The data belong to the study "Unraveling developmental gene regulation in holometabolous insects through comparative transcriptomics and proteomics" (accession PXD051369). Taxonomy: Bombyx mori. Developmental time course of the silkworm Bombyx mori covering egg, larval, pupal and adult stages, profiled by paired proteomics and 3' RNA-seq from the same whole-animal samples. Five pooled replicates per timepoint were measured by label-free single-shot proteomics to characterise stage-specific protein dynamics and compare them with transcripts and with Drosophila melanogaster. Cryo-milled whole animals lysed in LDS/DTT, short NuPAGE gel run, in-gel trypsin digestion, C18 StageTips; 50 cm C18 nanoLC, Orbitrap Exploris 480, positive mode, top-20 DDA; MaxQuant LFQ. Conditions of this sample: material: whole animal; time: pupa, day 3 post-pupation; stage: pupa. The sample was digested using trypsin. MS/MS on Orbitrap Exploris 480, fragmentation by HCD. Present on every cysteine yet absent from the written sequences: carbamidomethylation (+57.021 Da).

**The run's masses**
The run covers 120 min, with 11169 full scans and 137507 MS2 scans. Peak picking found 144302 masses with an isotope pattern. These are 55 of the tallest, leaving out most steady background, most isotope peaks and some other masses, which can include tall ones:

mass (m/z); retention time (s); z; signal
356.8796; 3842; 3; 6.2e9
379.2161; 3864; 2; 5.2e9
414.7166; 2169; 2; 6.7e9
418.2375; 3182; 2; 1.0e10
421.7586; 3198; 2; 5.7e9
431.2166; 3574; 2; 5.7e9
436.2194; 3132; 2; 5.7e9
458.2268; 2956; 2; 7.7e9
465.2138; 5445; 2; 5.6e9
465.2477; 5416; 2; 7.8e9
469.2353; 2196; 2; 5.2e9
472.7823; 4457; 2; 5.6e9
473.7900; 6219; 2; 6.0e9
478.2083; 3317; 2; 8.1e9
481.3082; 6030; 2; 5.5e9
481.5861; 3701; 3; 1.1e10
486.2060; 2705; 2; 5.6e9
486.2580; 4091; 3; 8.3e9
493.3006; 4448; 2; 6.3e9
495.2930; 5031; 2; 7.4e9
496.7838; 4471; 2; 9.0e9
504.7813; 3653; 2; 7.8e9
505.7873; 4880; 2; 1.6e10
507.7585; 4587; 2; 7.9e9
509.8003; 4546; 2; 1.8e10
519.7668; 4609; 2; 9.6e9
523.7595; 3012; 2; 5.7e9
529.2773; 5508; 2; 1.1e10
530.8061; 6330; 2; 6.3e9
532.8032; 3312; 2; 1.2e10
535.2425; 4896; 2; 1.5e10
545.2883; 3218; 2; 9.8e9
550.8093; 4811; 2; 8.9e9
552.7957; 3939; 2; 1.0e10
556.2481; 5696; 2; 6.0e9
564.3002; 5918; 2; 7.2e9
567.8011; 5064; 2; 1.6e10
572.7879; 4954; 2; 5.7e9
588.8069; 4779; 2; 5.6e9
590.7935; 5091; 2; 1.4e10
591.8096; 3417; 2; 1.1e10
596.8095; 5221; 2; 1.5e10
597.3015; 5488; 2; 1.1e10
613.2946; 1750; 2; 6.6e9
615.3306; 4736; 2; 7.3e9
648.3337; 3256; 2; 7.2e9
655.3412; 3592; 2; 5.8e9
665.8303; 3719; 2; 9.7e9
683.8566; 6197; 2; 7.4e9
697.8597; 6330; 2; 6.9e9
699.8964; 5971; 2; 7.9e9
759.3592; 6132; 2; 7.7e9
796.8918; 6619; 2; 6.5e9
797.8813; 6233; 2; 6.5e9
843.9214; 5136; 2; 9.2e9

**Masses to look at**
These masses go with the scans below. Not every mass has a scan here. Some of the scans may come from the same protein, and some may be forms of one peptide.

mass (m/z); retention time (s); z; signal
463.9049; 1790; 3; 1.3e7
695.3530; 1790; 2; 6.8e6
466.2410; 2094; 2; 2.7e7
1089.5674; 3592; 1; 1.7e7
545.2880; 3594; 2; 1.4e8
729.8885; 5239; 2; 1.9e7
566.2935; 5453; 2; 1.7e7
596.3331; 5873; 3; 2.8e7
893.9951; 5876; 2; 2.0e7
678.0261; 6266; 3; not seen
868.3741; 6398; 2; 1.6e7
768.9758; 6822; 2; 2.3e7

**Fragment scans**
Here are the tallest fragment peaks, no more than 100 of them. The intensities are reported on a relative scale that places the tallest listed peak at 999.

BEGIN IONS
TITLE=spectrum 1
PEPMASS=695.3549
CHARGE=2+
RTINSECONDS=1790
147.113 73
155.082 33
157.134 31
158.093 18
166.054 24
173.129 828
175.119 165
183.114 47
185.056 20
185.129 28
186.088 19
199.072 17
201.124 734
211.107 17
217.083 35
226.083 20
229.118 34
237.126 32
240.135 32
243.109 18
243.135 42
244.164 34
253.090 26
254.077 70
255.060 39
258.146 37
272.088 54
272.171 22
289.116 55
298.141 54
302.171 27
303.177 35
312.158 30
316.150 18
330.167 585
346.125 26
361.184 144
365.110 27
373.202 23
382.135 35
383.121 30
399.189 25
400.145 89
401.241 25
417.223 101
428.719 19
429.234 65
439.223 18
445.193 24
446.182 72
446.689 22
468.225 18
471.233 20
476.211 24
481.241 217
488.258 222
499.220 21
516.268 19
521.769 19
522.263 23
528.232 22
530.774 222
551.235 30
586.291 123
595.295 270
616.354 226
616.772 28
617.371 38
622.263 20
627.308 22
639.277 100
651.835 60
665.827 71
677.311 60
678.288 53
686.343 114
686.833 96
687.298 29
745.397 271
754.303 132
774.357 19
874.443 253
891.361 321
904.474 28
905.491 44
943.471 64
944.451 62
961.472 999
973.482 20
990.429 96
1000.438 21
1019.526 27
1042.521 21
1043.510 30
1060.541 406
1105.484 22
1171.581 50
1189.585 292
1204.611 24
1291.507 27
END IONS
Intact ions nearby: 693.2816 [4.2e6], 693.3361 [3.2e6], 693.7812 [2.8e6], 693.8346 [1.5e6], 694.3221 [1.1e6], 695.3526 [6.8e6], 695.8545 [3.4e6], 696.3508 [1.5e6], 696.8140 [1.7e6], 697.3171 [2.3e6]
Peptide: SLEVSEEKANQR
How sure: 99%
From: Tropomyosin-1 (Q1HPU0)
Peak assignments: 158.093 = y1-NH3, 173.129 = a2, 175.119 = y1, 183.114 = b2-H2O, 186.088 = int. AN, 199.072 = int. SE-H2O, 201.124 = b2, 211.107 = int. EV-H2O, 217.083 = int. SE, 229.118 = int. EV, 240.135 = int. EK-H2O, 243.109 = int. NQ, 243.135 = int. LE, 258.146 = int. EK, 298.141 = int. EVS-H2O, 302.171 = a3, 303.177 = y2, 312.158 = b3-H2O, 316.150 = int. EVS, 330.167 = b3, 346.125 = int. SEE, 373.202 = y6 2+, 401.241 = a4, 417.223 = y3, 428.719 = y7-H2O 2+, 429.234 = b4, 445.193 = int. EVSE, 471.233 = y4-NH3, 481.241 = y8 2+, 488.258 = y4, 516.268 = b5, 521.769 = y9-H2O 2+, 522.263 = y9-NH3 2+, 530.774 = y9 2+, 586.291 = y10-H2O 2+, 595.295 = y10 2+, 616.354 = y5, 651.835 = y11 2+, 686.343 = precursor-H2O 2+, 745.397 = y6, 774.357 = b7, 874.443 = y7, 943.471 = y8-H2O, 944.451 = y8-NH3, 961.472 = y8, 973.482 = b9, 1042.521 = y9-H2O, 1043.510 = y9-NH3, 1060.541 = y9, 1171.581 = y10-H2O, 1189.585 = y10

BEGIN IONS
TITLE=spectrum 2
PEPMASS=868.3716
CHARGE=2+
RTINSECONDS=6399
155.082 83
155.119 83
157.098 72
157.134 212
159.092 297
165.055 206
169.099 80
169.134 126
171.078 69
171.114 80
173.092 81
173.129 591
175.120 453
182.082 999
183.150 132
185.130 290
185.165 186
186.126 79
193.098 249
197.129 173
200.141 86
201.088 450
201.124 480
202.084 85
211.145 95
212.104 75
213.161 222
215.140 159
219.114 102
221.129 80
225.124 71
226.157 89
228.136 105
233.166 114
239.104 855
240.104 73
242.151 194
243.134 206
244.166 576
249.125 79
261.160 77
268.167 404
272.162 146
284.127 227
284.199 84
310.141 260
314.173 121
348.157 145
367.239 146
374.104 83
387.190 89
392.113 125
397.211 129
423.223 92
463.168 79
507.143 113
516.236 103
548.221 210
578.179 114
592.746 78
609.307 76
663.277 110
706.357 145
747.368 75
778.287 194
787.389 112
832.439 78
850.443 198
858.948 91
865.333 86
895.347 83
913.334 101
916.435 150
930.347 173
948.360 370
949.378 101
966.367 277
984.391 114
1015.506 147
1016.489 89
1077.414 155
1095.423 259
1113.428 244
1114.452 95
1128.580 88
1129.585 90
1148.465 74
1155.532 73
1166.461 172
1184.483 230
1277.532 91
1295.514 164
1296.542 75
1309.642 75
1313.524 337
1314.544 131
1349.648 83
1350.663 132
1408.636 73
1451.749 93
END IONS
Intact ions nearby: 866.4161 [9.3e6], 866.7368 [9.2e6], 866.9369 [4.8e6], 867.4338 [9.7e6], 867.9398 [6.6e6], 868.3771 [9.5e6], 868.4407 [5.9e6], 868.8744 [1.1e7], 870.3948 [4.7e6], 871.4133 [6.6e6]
Peptide: SLADEM[Oxidation]DSTFAELAGY
How sure: 99%
From: Tropomyosin-1 (Q1HPU0)
Peak assignments: 173.129 = a2, 182.082 = y1, 201.124 = b2, 239.104 = y2, 240.104 = y2 M+1, 242.151 = int. LAG, 244.166 = a3, 272.162 = b3, 310.141 = y3, 314.173 = int. AEL, 348.157 = int. FAE, 374.104 = int. DEM[Oxidation]-H2O, 387.190 = b4, 392.113 = int. DEM[Oxidation], 423.223 = y4, 507.143 = int. DEM[Oxidation]D, 516.236 = b5, 778.287 = b7, 865.333 = b8, 948.360 = b9-H2O, 966.367 = b9, 1095.423 = b10-H2O, 1166.461 = b11-H2O, 1184.483 = b11, 1295.514 = b12-H2O, 1313.524 = b12

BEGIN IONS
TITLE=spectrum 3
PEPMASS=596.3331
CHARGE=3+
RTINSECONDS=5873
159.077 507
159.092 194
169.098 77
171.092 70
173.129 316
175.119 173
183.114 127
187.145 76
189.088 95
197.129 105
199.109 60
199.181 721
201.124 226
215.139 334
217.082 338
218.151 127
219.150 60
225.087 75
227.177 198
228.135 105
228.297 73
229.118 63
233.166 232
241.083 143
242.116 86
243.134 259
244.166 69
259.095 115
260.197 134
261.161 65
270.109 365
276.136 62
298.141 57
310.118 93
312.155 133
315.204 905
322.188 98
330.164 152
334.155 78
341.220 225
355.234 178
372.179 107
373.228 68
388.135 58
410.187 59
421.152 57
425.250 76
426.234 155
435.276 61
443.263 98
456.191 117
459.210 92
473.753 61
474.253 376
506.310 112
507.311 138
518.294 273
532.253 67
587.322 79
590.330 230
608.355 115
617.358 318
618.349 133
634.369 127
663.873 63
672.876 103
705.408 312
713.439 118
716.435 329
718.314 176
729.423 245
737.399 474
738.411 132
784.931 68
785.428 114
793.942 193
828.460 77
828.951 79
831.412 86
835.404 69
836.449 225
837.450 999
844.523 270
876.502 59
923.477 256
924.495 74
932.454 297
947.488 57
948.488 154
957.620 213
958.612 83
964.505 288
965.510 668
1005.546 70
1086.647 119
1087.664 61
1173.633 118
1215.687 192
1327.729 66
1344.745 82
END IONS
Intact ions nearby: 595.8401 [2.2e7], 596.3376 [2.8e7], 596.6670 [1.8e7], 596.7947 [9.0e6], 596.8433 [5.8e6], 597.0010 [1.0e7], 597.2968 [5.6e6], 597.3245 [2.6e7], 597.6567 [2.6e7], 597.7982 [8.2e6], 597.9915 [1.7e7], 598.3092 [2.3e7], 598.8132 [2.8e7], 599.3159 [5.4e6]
Peptide: ISELEEELKVVGNSLK
How sure: 99%
From: Tropomyosin-1 (Q1HPU0)
Peak assignments: 173.129 = a2, 183.114 = b2-H2O, 201.124 = b2, 260.197 = y2, 312.155 = b3-H2O, 330.164 = b3, 372.179 = int. ELE, 388.135 = int. EEE, 443.263 = y4-H2O, 459.210 = int. SELE, 518.294 = y5, 590.330 = precursor-H2O 3+, 608.355 = y11 2+, 617.358 = y6, 663.873 = b12 2+, 672.876 = y12 2+, 716.435 = y7, 729.423 = y13 2+, 784.931 = y14-H2O 2+, 785.428 = y14-NH3 2+, 793.942 = y14 2+, 828.460 = y15-H2O 2+, 828.951 = y15-NH3 2+, 837.450 = y15 2+, 844.523 = y8, 957.620 = y9, 1086.647 = y10, 1215.687 = y11, 1327.729 = y12-NH3, 1344.745 = y12
Further peaks fit a co-eluting peptide: LIQMAQALFR (2+, m/z 595.84): 175.119 = y1, 227.177 = b2, 322.188 = y2, 355.234 = b3, 435.276 = y3, 506.310 = y4, 634.369 = y5, 705.408 = y6, 836.449 = y7, 964.505 = y8

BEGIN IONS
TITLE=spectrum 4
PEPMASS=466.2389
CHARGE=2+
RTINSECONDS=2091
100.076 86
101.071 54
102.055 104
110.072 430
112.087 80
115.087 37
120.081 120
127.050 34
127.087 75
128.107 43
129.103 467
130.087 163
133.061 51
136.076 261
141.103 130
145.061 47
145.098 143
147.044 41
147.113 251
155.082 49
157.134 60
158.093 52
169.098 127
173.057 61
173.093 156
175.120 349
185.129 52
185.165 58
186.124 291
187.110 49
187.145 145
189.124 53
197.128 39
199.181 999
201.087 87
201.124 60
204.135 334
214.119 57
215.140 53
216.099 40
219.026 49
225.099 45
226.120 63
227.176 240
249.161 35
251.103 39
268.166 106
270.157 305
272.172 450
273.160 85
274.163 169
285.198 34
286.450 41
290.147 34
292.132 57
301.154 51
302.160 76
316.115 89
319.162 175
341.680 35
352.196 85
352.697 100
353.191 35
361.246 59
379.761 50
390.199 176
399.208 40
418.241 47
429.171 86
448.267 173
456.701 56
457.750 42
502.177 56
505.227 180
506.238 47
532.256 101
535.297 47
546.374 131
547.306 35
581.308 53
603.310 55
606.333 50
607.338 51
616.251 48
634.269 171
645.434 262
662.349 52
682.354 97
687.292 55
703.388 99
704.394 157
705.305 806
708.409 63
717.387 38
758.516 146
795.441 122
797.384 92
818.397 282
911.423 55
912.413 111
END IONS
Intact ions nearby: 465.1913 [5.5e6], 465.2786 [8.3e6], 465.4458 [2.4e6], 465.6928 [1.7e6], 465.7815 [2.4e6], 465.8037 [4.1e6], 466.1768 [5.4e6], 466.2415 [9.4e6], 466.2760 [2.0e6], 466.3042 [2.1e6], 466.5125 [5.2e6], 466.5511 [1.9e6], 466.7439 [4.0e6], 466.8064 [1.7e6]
Peptide: LLAEDADGK
How sure: 99%
From: Tropomyosin-1 (Q1HPU0)
Peak assignments: 102.055 = immonium E, 129.103 = y1-H2O, 130.087 = y1-NH3, 147.113 = y1, 186.124 = y2-H2O, 187.110 = y2-NH3, 199.181 = a2, 204.135 = y2, 227.176 = b2, 301.154 = y3-H2O, 316.115 = int. AED, 319.162 = y3, 390.199 = y4, 505.227 = y5, 634.269 = y6, 687.292 = y7-H2O, 705.305 = y7, 818.397 = y8
Further peaks fit a co-eluting peptide: DGVNVDNTYKDR (3+, m/z 465.89): 173.057 = b2, 175.120 = y1, 290.147 = y2, 418.241 = y3, 581.308 = y4, 682.354 = y5, 911.423 = y7

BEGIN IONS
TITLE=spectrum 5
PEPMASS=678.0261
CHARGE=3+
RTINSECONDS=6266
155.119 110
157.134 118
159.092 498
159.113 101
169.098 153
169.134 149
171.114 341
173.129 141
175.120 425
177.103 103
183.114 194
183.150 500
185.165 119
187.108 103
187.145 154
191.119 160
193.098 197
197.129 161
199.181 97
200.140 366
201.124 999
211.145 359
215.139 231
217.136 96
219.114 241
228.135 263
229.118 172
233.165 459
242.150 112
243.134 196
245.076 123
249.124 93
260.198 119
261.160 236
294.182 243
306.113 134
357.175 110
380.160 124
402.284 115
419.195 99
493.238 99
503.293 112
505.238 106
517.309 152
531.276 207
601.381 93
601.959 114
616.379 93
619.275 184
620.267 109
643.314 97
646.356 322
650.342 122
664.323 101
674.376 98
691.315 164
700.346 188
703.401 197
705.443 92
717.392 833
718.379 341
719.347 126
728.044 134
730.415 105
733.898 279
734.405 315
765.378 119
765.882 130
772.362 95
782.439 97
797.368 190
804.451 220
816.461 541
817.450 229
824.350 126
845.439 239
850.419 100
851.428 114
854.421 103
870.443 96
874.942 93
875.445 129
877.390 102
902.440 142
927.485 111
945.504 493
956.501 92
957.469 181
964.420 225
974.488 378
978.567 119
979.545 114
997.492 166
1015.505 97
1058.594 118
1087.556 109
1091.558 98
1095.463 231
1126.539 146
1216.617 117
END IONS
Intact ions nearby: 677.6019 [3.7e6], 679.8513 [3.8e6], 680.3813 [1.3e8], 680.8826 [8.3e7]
Peptide: [Acetyl]-KLAFVEDELEVAEDRVK
How sure: 85%
Not ruled out: something else 15%
From: Tropomyosin-1 (Q1HPU0)
Peak assignments: 171.114 = b1, 402.284 = y3, 517.309 = y4, 601.381 = b5, 643.314 = y11-NH3 2+, 646.356 = y5, 717.392 = y6, 730.415 = b6, 765.882 = y13 2+, 816.461 = y7, 817.450 = a7, 845.439 = b7, 874.942 = y15 2+, 875.445 = y15 2+ M+1, 927.485 = y8-H2O, 945.504 = y8, 957.469 = b8-NH3, 974.488 = b8, 1058.594 = y9, 1216.617 = b10

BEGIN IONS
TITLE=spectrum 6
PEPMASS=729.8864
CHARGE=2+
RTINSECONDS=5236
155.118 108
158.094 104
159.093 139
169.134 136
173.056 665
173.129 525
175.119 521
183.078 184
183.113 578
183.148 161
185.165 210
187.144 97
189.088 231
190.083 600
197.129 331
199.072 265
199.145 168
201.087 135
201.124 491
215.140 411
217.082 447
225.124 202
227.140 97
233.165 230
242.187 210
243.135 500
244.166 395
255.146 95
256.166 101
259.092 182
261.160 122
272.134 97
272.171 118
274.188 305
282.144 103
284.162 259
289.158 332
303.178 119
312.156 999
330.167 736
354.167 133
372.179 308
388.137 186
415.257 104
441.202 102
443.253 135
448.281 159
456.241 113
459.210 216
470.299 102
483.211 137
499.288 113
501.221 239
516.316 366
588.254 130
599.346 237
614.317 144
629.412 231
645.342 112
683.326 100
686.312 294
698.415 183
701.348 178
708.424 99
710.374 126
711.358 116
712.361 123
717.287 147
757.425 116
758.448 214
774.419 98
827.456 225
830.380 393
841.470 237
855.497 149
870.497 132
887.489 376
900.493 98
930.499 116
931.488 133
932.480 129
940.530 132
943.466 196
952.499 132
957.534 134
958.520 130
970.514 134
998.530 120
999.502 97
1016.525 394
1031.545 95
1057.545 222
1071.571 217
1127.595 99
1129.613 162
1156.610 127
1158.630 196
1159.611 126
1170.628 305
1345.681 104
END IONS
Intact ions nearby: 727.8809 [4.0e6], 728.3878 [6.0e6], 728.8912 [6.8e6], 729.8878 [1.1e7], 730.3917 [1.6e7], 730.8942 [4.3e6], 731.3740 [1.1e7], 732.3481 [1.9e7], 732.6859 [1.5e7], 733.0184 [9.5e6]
Against scan 3, the neutral mass is about 328.22 Da lighter. The peaks in common include that scan's b2 and b3. Shifted by that mass: that scan's y8 to 516.316 (y5 here), y11 to 887.489 (y8 here), y12 to 1016.525 (y9 here).
Peptide: ISELEEELKVVGN
How sure: 99%
From: Tropomyosin-1 (Q1HPU0)
Peak assignments: 173.056 = y2-NH3, 173.129 = a2, 183.113 = b2-H2O, 190.083 = y2, 201.124 = b2, 256.166 = int. VVG, 312.156 = b3-H2O, 330.167 = b3, 354.167 = int. ELE-H2O, 372.179 = int. ELE, 388.137 = int. EEE, 415.257 = a4, 443.253 = b4, 459.210 = int. SELE, 470.299 = int. ELKV, 499.288 = y5-NH3, 501.221 = int. ELEE, 516.316 = y5, 683.326 = b6-H2O, 758.448 = y7, 830.380 = b7, 887.489 = y8, 943.466 = b8, 998.530 = y9-H2O, 999.502 = y9-NH3, 1016.525 = y9, 1071.571 = b9, 1129.613 = y10, 1170.628 = b10, 1345.681 = y12

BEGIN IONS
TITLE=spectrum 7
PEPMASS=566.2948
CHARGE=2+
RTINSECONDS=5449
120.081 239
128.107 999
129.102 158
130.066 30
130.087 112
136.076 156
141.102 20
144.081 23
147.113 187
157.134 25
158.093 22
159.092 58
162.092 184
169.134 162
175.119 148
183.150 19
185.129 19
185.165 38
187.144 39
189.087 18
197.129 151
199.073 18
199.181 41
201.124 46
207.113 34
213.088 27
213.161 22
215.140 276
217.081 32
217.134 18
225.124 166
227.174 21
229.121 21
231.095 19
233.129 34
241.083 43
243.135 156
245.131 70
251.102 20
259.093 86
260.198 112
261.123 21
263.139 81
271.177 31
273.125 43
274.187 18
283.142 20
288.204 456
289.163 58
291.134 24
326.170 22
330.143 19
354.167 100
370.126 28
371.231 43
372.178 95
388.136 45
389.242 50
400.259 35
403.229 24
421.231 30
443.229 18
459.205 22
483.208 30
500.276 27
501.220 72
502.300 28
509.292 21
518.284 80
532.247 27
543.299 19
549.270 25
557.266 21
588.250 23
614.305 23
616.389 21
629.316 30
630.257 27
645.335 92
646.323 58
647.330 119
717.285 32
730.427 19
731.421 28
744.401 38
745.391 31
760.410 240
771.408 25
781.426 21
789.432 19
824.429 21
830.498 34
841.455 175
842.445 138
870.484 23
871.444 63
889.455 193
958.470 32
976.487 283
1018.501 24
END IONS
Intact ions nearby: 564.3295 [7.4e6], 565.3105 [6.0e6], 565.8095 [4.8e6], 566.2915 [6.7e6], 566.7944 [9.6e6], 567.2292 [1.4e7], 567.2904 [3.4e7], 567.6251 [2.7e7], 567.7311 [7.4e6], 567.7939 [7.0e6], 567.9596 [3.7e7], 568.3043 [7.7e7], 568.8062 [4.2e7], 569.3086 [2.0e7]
Peptide: [Acetyl]-ISELEEELK
How sure: 85%
Not ruled out: something else 15%
From: Tropomyosin-1 (Q1HPU0)
Peak assignments: 128.107 = a1, 129.102 = y1-H2O, 130.087 = y1-NH3, 147.113 = y1, 189.087 = int. SE-CO, 199.073 = int. SE-H2O, 215.140 = a2, 217.081 = int. SE, 225.124 = b2-H2O, 241.083 = int. EE-H2O, 243.135 = b2, 259.093 = int. EE, 260.198 = y2, 354.167 = b3-H2O, 370.126 = int. EEE-H2O, 371.231 = y3-H2O, 372.178 = b3, 388.136 = int. EEE, 389.242 = y3, 500.276 = y4-H2O, 501.220 = int. ELEE, 518.284 = y4, 614.305 = b5, 629.316 = y5-H2O, 647.330 = y5, 760.410 = y6, 871.444 = y7-H2O, 889.455 = y7, 958.470 = y8-H2O, 976.487 = y8

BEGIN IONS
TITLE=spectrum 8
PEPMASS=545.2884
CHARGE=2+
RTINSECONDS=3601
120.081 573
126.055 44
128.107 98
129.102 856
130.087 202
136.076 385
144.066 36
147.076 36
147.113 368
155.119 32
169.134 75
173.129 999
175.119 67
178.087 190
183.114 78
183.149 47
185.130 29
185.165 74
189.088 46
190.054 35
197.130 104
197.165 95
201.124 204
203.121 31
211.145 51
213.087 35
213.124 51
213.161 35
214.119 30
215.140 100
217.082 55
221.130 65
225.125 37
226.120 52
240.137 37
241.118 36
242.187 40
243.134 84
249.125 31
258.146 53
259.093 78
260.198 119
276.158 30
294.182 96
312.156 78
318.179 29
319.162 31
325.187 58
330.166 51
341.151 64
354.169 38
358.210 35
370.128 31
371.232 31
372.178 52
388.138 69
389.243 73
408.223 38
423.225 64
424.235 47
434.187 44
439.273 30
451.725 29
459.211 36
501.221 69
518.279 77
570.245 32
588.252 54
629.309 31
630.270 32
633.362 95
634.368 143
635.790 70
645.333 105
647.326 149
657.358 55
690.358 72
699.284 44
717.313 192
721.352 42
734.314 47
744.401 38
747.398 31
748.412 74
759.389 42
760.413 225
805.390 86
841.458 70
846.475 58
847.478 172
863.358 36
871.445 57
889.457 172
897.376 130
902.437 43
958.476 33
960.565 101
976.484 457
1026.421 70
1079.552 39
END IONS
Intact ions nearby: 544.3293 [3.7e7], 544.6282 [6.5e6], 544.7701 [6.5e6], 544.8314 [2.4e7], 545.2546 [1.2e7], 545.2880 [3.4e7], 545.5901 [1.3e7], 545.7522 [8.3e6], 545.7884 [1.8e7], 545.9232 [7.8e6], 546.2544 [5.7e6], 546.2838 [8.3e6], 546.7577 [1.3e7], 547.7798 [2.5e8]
Compared with scan 7, the neutral mass is about 42.01 Da lighter. Recurring here: scan 7's y1, y2, y3, y4, y5, y6, y7 and y8. Shifted by that mass: scan 7's b2 to 201.124, b3 to 330.166.
Peptide: ISELEEELK
How sure: 99%
From: Tropomyosin-1 (Q1HPU0)
Peak assignments: 129.102 = y1-H2O, 130.087 = y1-NH3, 147.113 = y1, 173.129 = a2, 183.114 = b2-H2O, 201.124 = b2, 242.187 = y2-H2O, 260.198 = y2, 312.156 = b3-H2O, 330.166 = b3, 354.169 = int. ELE-H2O, 370.128 = int. EEE-H2O, 371.232 = y3-H2O, 372.178 = int. ELE, 388.138 = int. EEE, 389.243 = y3, 459.211 = int. SELE, 501.221 = int. ELEE, 518.279 = y4, 629.309 = y5-H2O, 647.326 = y5, 760.413 = y6, 871.445 = y7-H2O, 889.457 = y7, 958.476 = y8-H2O, 976.484 = y8

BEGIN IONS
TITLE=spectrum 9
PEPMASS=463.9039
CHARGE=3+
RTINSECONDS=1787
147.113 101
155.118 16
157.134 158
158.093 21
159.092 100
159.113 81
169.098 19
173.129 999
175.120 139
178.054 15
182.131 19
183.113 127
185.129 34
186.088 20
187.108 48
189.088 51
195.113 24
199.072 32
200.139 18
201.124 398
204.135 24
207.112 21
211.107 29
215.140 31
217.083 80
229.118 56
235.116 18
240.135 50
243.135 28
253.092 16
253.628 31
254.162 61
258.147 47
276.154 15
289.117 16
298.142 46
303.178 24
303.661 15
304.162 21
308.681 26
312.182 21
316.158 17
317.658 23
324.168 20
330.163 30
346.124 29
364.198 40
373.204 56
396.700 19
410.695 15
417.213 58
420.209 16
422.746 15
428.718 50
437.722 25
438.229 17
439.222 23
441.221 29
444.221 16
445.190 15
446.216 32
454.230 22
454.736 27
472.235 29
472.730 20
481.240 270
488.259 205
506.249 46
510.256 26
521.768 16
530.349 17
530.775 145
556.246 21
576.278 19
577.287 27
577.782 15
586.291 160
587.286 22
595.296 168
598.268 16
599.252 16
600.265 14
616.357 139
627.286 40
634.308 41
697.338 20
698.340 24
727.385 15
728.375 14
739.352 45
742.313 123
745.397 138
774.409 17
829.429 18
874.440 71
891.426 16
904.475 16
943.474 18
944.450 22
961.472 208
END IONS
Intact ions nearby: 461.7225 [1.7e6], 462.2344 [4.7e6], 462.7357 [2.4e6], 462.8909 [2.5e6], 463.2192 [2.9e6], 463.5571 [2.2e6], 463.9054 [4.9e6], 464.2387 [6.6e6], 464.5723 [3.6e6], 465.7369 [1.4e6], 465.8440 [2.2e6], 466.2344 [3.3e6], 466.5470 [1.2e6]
Same neutral mass as scan 1, at another charge and at about the same time. Recurring here: that scan's y5, y6, y6 2+, y7, y8, y8 2+, y9 2+ and y10 2+.
Peptide: SLEVSEEKANQR
How sure: 99%
From: Tropomyosin-1 (Q1HPU0)
Peak assignments: 158.093 = y1-NH3, 159.113 = int. VS-CO, 169.098 = int. VS-H2O, 173.129 = a2, 175.120 = y1, 183.113 = b2-H2O, 186.088 = int. AN, 187.108 = int. VS, 189.088 = int. SE-CO, 199.072 = int. SE-H2O, 200.139 = int. KA, 201.124 = b2, 211.107 = int. EV-H2O, 215.140 = int. LE-CO, 217.083 = int. SE, 229.118 = int. EV, 240.135 = int. EK-H2O, 243.135 = int. LE, 258.147 = int. EK, 303.178 = y2, 308.681 = y5 2+, 330.163 = b3, 346.124 = int. SEE, 364.198 = y6-H2O 2+, 373.204 = y6 2+, 428.718 = y7-H2O 2+, 437.722 = y7 2+, 472.235 = y8-H2O 2+, 472.730 = y8-NH3 2+, 481.240 = y8 2+, 488.259 = y4, 521.768 = y9-H2O 2+, 530.775 = y9 2+, 586.291 = y10-H2O 2+, 595.296 = y10 2+, 616.357 = y5, 727.385 = y6-H2O, 728.375 = y6-NH3, 745.397 = y6, 874.440 = y7, 944.450 = y8-NH3, 961.472 = y8

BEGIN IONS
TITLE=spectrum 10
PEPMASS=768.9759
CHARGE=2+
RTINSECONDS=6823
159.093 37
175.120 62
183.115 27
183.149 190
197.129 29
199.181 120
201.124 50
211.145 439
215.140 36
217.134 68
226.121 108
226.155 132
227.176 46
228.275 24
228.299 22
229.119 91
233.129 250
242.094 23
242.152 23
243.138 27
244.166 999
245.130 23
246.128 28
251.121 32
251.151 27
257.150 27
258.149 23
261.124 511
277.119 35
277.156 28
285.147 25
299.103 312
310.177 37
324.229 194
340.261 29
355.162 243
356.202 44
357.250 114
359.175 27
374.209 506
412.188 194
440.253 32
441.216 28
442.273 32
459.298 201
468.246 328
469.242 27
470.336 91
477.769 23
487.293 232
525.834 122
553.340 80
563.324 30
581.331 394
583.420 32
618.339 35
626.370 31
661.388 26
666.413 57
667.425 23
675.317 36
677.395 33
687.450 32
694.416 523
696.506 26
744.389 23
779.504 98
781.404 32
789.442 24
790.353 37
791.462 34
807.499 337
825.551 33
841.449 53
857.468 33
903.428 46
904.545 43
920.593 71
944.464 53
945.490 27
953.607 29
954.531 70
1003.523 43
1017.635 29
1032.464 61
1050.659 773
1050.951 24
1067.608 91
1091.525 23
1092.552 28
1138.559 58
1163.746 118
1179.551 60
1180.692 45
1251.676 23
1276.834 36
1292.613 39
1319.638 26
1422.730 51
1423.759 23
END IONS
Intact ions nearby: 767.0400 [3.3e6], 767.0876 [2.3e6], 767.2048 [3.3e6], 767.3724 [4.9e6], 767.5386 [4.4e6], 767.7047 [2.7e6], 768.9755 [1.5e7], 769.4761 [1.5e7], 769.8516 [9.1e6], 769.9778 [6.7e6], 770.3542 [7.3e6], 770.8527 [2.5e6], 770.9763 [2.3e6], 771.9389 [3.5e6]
Peptide: YPIIPQEILILPK
How sure: 99%
From: Preimplantation protein (732938, Q1HQ19)
Peak assignments: 183.149 = int. PI-CO, 199.181 = int. II-CO, 211.145 = int. PI, 226.121 = int. PQ, 226.155 = y2-H2O, 227.176 = int. II, 233.129 = a2, 244.166 = y2, 261.124 = b2, 324.229 = int. PII, 340.261 = int. ILI, 355.162 = int. PQE, 356.202 = b3-H2O, 357.250 = y3, 374.209 = b3, 459.298 = a4, 468.246 = int. IPQE, 470.336 = y4, 487.293 = b4, 525.834 = y9 2+, 581.331 = int. PQEIL, 583.420 = y5, 687.450 = y12 2+, 694.416 = int. PQEILI, 696.506 = y6, 825.551 = y7, 841.449 = b7, 953.607 = y8, 954.531 = b8, 1050.659 = y9, 1067.608 = b9, 1163.746 = y10, 1180.692 = b10, 1276.834 = y11
Further peaks fit a co-eluting peptide: LDMFELDSFMYK (2+, m/z 769.85): 229.119 = b2, 310.177 = y2, 441.216 = y3, 675.317 = y5, 903.428 = y7, 1179.551 = y9

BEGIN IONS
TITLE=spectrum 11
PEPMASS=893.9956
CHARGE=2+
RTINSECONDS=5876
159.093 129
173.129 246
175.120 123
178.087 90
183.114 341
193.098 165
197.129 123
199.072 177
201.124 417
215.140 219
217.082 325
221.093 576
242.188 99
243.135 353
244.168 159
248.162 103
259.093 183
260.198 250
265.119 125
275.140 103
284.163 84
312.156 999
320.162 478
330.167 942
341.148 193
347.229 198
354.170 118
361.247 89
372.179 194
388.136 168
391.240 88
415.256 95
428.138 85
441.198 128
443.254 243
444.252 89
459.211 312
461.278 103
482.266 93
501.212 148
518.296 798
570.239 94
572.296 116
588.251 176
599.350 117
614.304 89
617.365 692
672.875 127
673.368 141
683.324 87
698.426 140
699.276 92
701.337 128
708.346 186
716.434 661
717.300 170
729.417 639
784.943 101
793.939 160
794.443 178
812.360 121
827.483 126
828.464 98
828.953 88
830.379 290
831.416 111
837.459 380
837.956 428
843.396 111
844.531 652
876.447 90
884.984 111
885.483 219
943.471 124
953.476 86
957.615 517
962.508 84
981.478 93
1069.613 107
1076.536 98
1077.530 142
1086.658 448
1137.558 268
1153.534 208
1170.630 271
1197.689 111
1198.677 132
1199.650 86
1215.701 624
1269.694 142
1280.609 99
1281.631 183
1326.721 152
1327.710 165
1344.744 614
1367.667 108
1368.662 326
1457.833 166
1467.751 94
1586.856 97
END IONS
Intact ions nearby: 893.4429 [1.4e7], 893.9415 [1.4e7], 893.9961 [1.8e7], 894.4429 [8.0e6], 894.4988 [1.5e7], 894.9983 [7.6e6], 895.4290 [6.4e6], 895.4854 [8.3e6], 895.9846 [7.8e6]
Same neutral mass as scan 3, in a different charge state and at about the same time. Shared peaks include scan 3's y9, y10, y11, y12, y12 2+, y13 2+, y14 2+ and y15 2+.
Peptide: ISELEEELKVVGNSLK
How sure: 99%
From: Tropomyosin-1 (Q1HPU0)
Peak assignments: 173.129 = a2, 183.114 = b2-H2O, 199.072 = int. SE-H2O, 201.124 = b2, 215.140 = int. EL-CO, 217.082 = int. SE, 242.188 = y2-H2O, 243.135 = int. EL, 259.093 = int. EE, 260.198 = y2, 312.156 = b3-H2O, 330.167 = b3, 347.229 = y3, 354.170 = int. ELE-H2O, 372.179 = int. ELE, 388.136 = int. EEE, 415.256 = a4, 443.254 = b4, 444.252 = y4-NH3, 459.211 = int. SELE, 461.278 = y4, 518.296 = y5, 572.296 = b5, 599.350 = y6-H2O, 617.365 = y6, 672.875 = y12 2+, 683.324 = b6-H2O, 698.426 = y7-H2O, 701.337 = b6, 716.434 = y7, 729.417 = y13 2+, 793.939 = y14 2+, 794.443 = y14 2+ M+1, 830.379 = b7, 837.459 = y15 2+, 837.956 = y15 2+ M+1, 844.531 = y8, 884.984 = precursor-H2O 2+, 885.483 = precursor-NH3 2+, 943.471 = b8, 957.615 = y9, 1086.658 = y10, 1170.630 = b10, 1197.689 = y11-H2O, 1198.677 = y11-NH3, 1215.701 = y11, 1269.694 = b11, 1326.721 = b12, 1327.710 = y12-NH3, 1344.744 = y12, 1457.833 = y13

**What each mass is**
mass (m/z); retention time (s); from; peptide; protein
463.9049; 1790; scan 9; SLEVSEEKANQR; Tropomyosin-1 (Q1HPU0)
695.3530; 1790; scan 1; SLEVSEEKANQR; Tropomyosin-1 (Q1HPU0)
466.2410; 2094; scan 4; LLAEDADGK; Tropomyosin-1 (Q1HPU0)
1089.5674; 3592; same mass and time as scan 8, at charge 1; ISELEEELK; Tropomyosin-1 (Q1HPU0)
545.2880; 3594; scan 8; ISELEEELK; Tropomyosin-1 (Q1HPU0)
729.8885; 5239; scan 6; ISELEEELKVVGN; Tropomyosin-1 (Q1HPU0)
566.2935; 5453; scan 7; [Acetyl]-ISELEEELK; Tropomyosin-1 (Q1HPU0)
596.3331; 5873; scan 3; ISELEEELKVVGNSLK; Tropomyosin-1 (Q1HPU0)
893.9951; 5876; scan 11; ISELEEELKVVGNSLK; Tropomyosin-1 (Q1HPU0)
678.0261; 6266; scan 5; [Acetyl]-KLAFVEDELEVAEDRVK; Tropomyosin-1 (Q1HPU0)
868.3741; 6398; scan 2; SLADEM[Oxidation]DSTFAELAGY; Tropomyosin-1 (Q1HPU0)
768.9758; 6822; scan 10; YPIIPQEILILPK; Preimplantation protein (Q1HQ19)

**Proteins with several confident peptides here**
- Scans 1, 2, 3, 4, 5, 6, 7, 8, 9 and 11: 7 peptides of Tropomyosin-1 (Q1HPU0). These scans cover residues 153-161, 168-184, 190-217 and 269-284 of its 284 residues.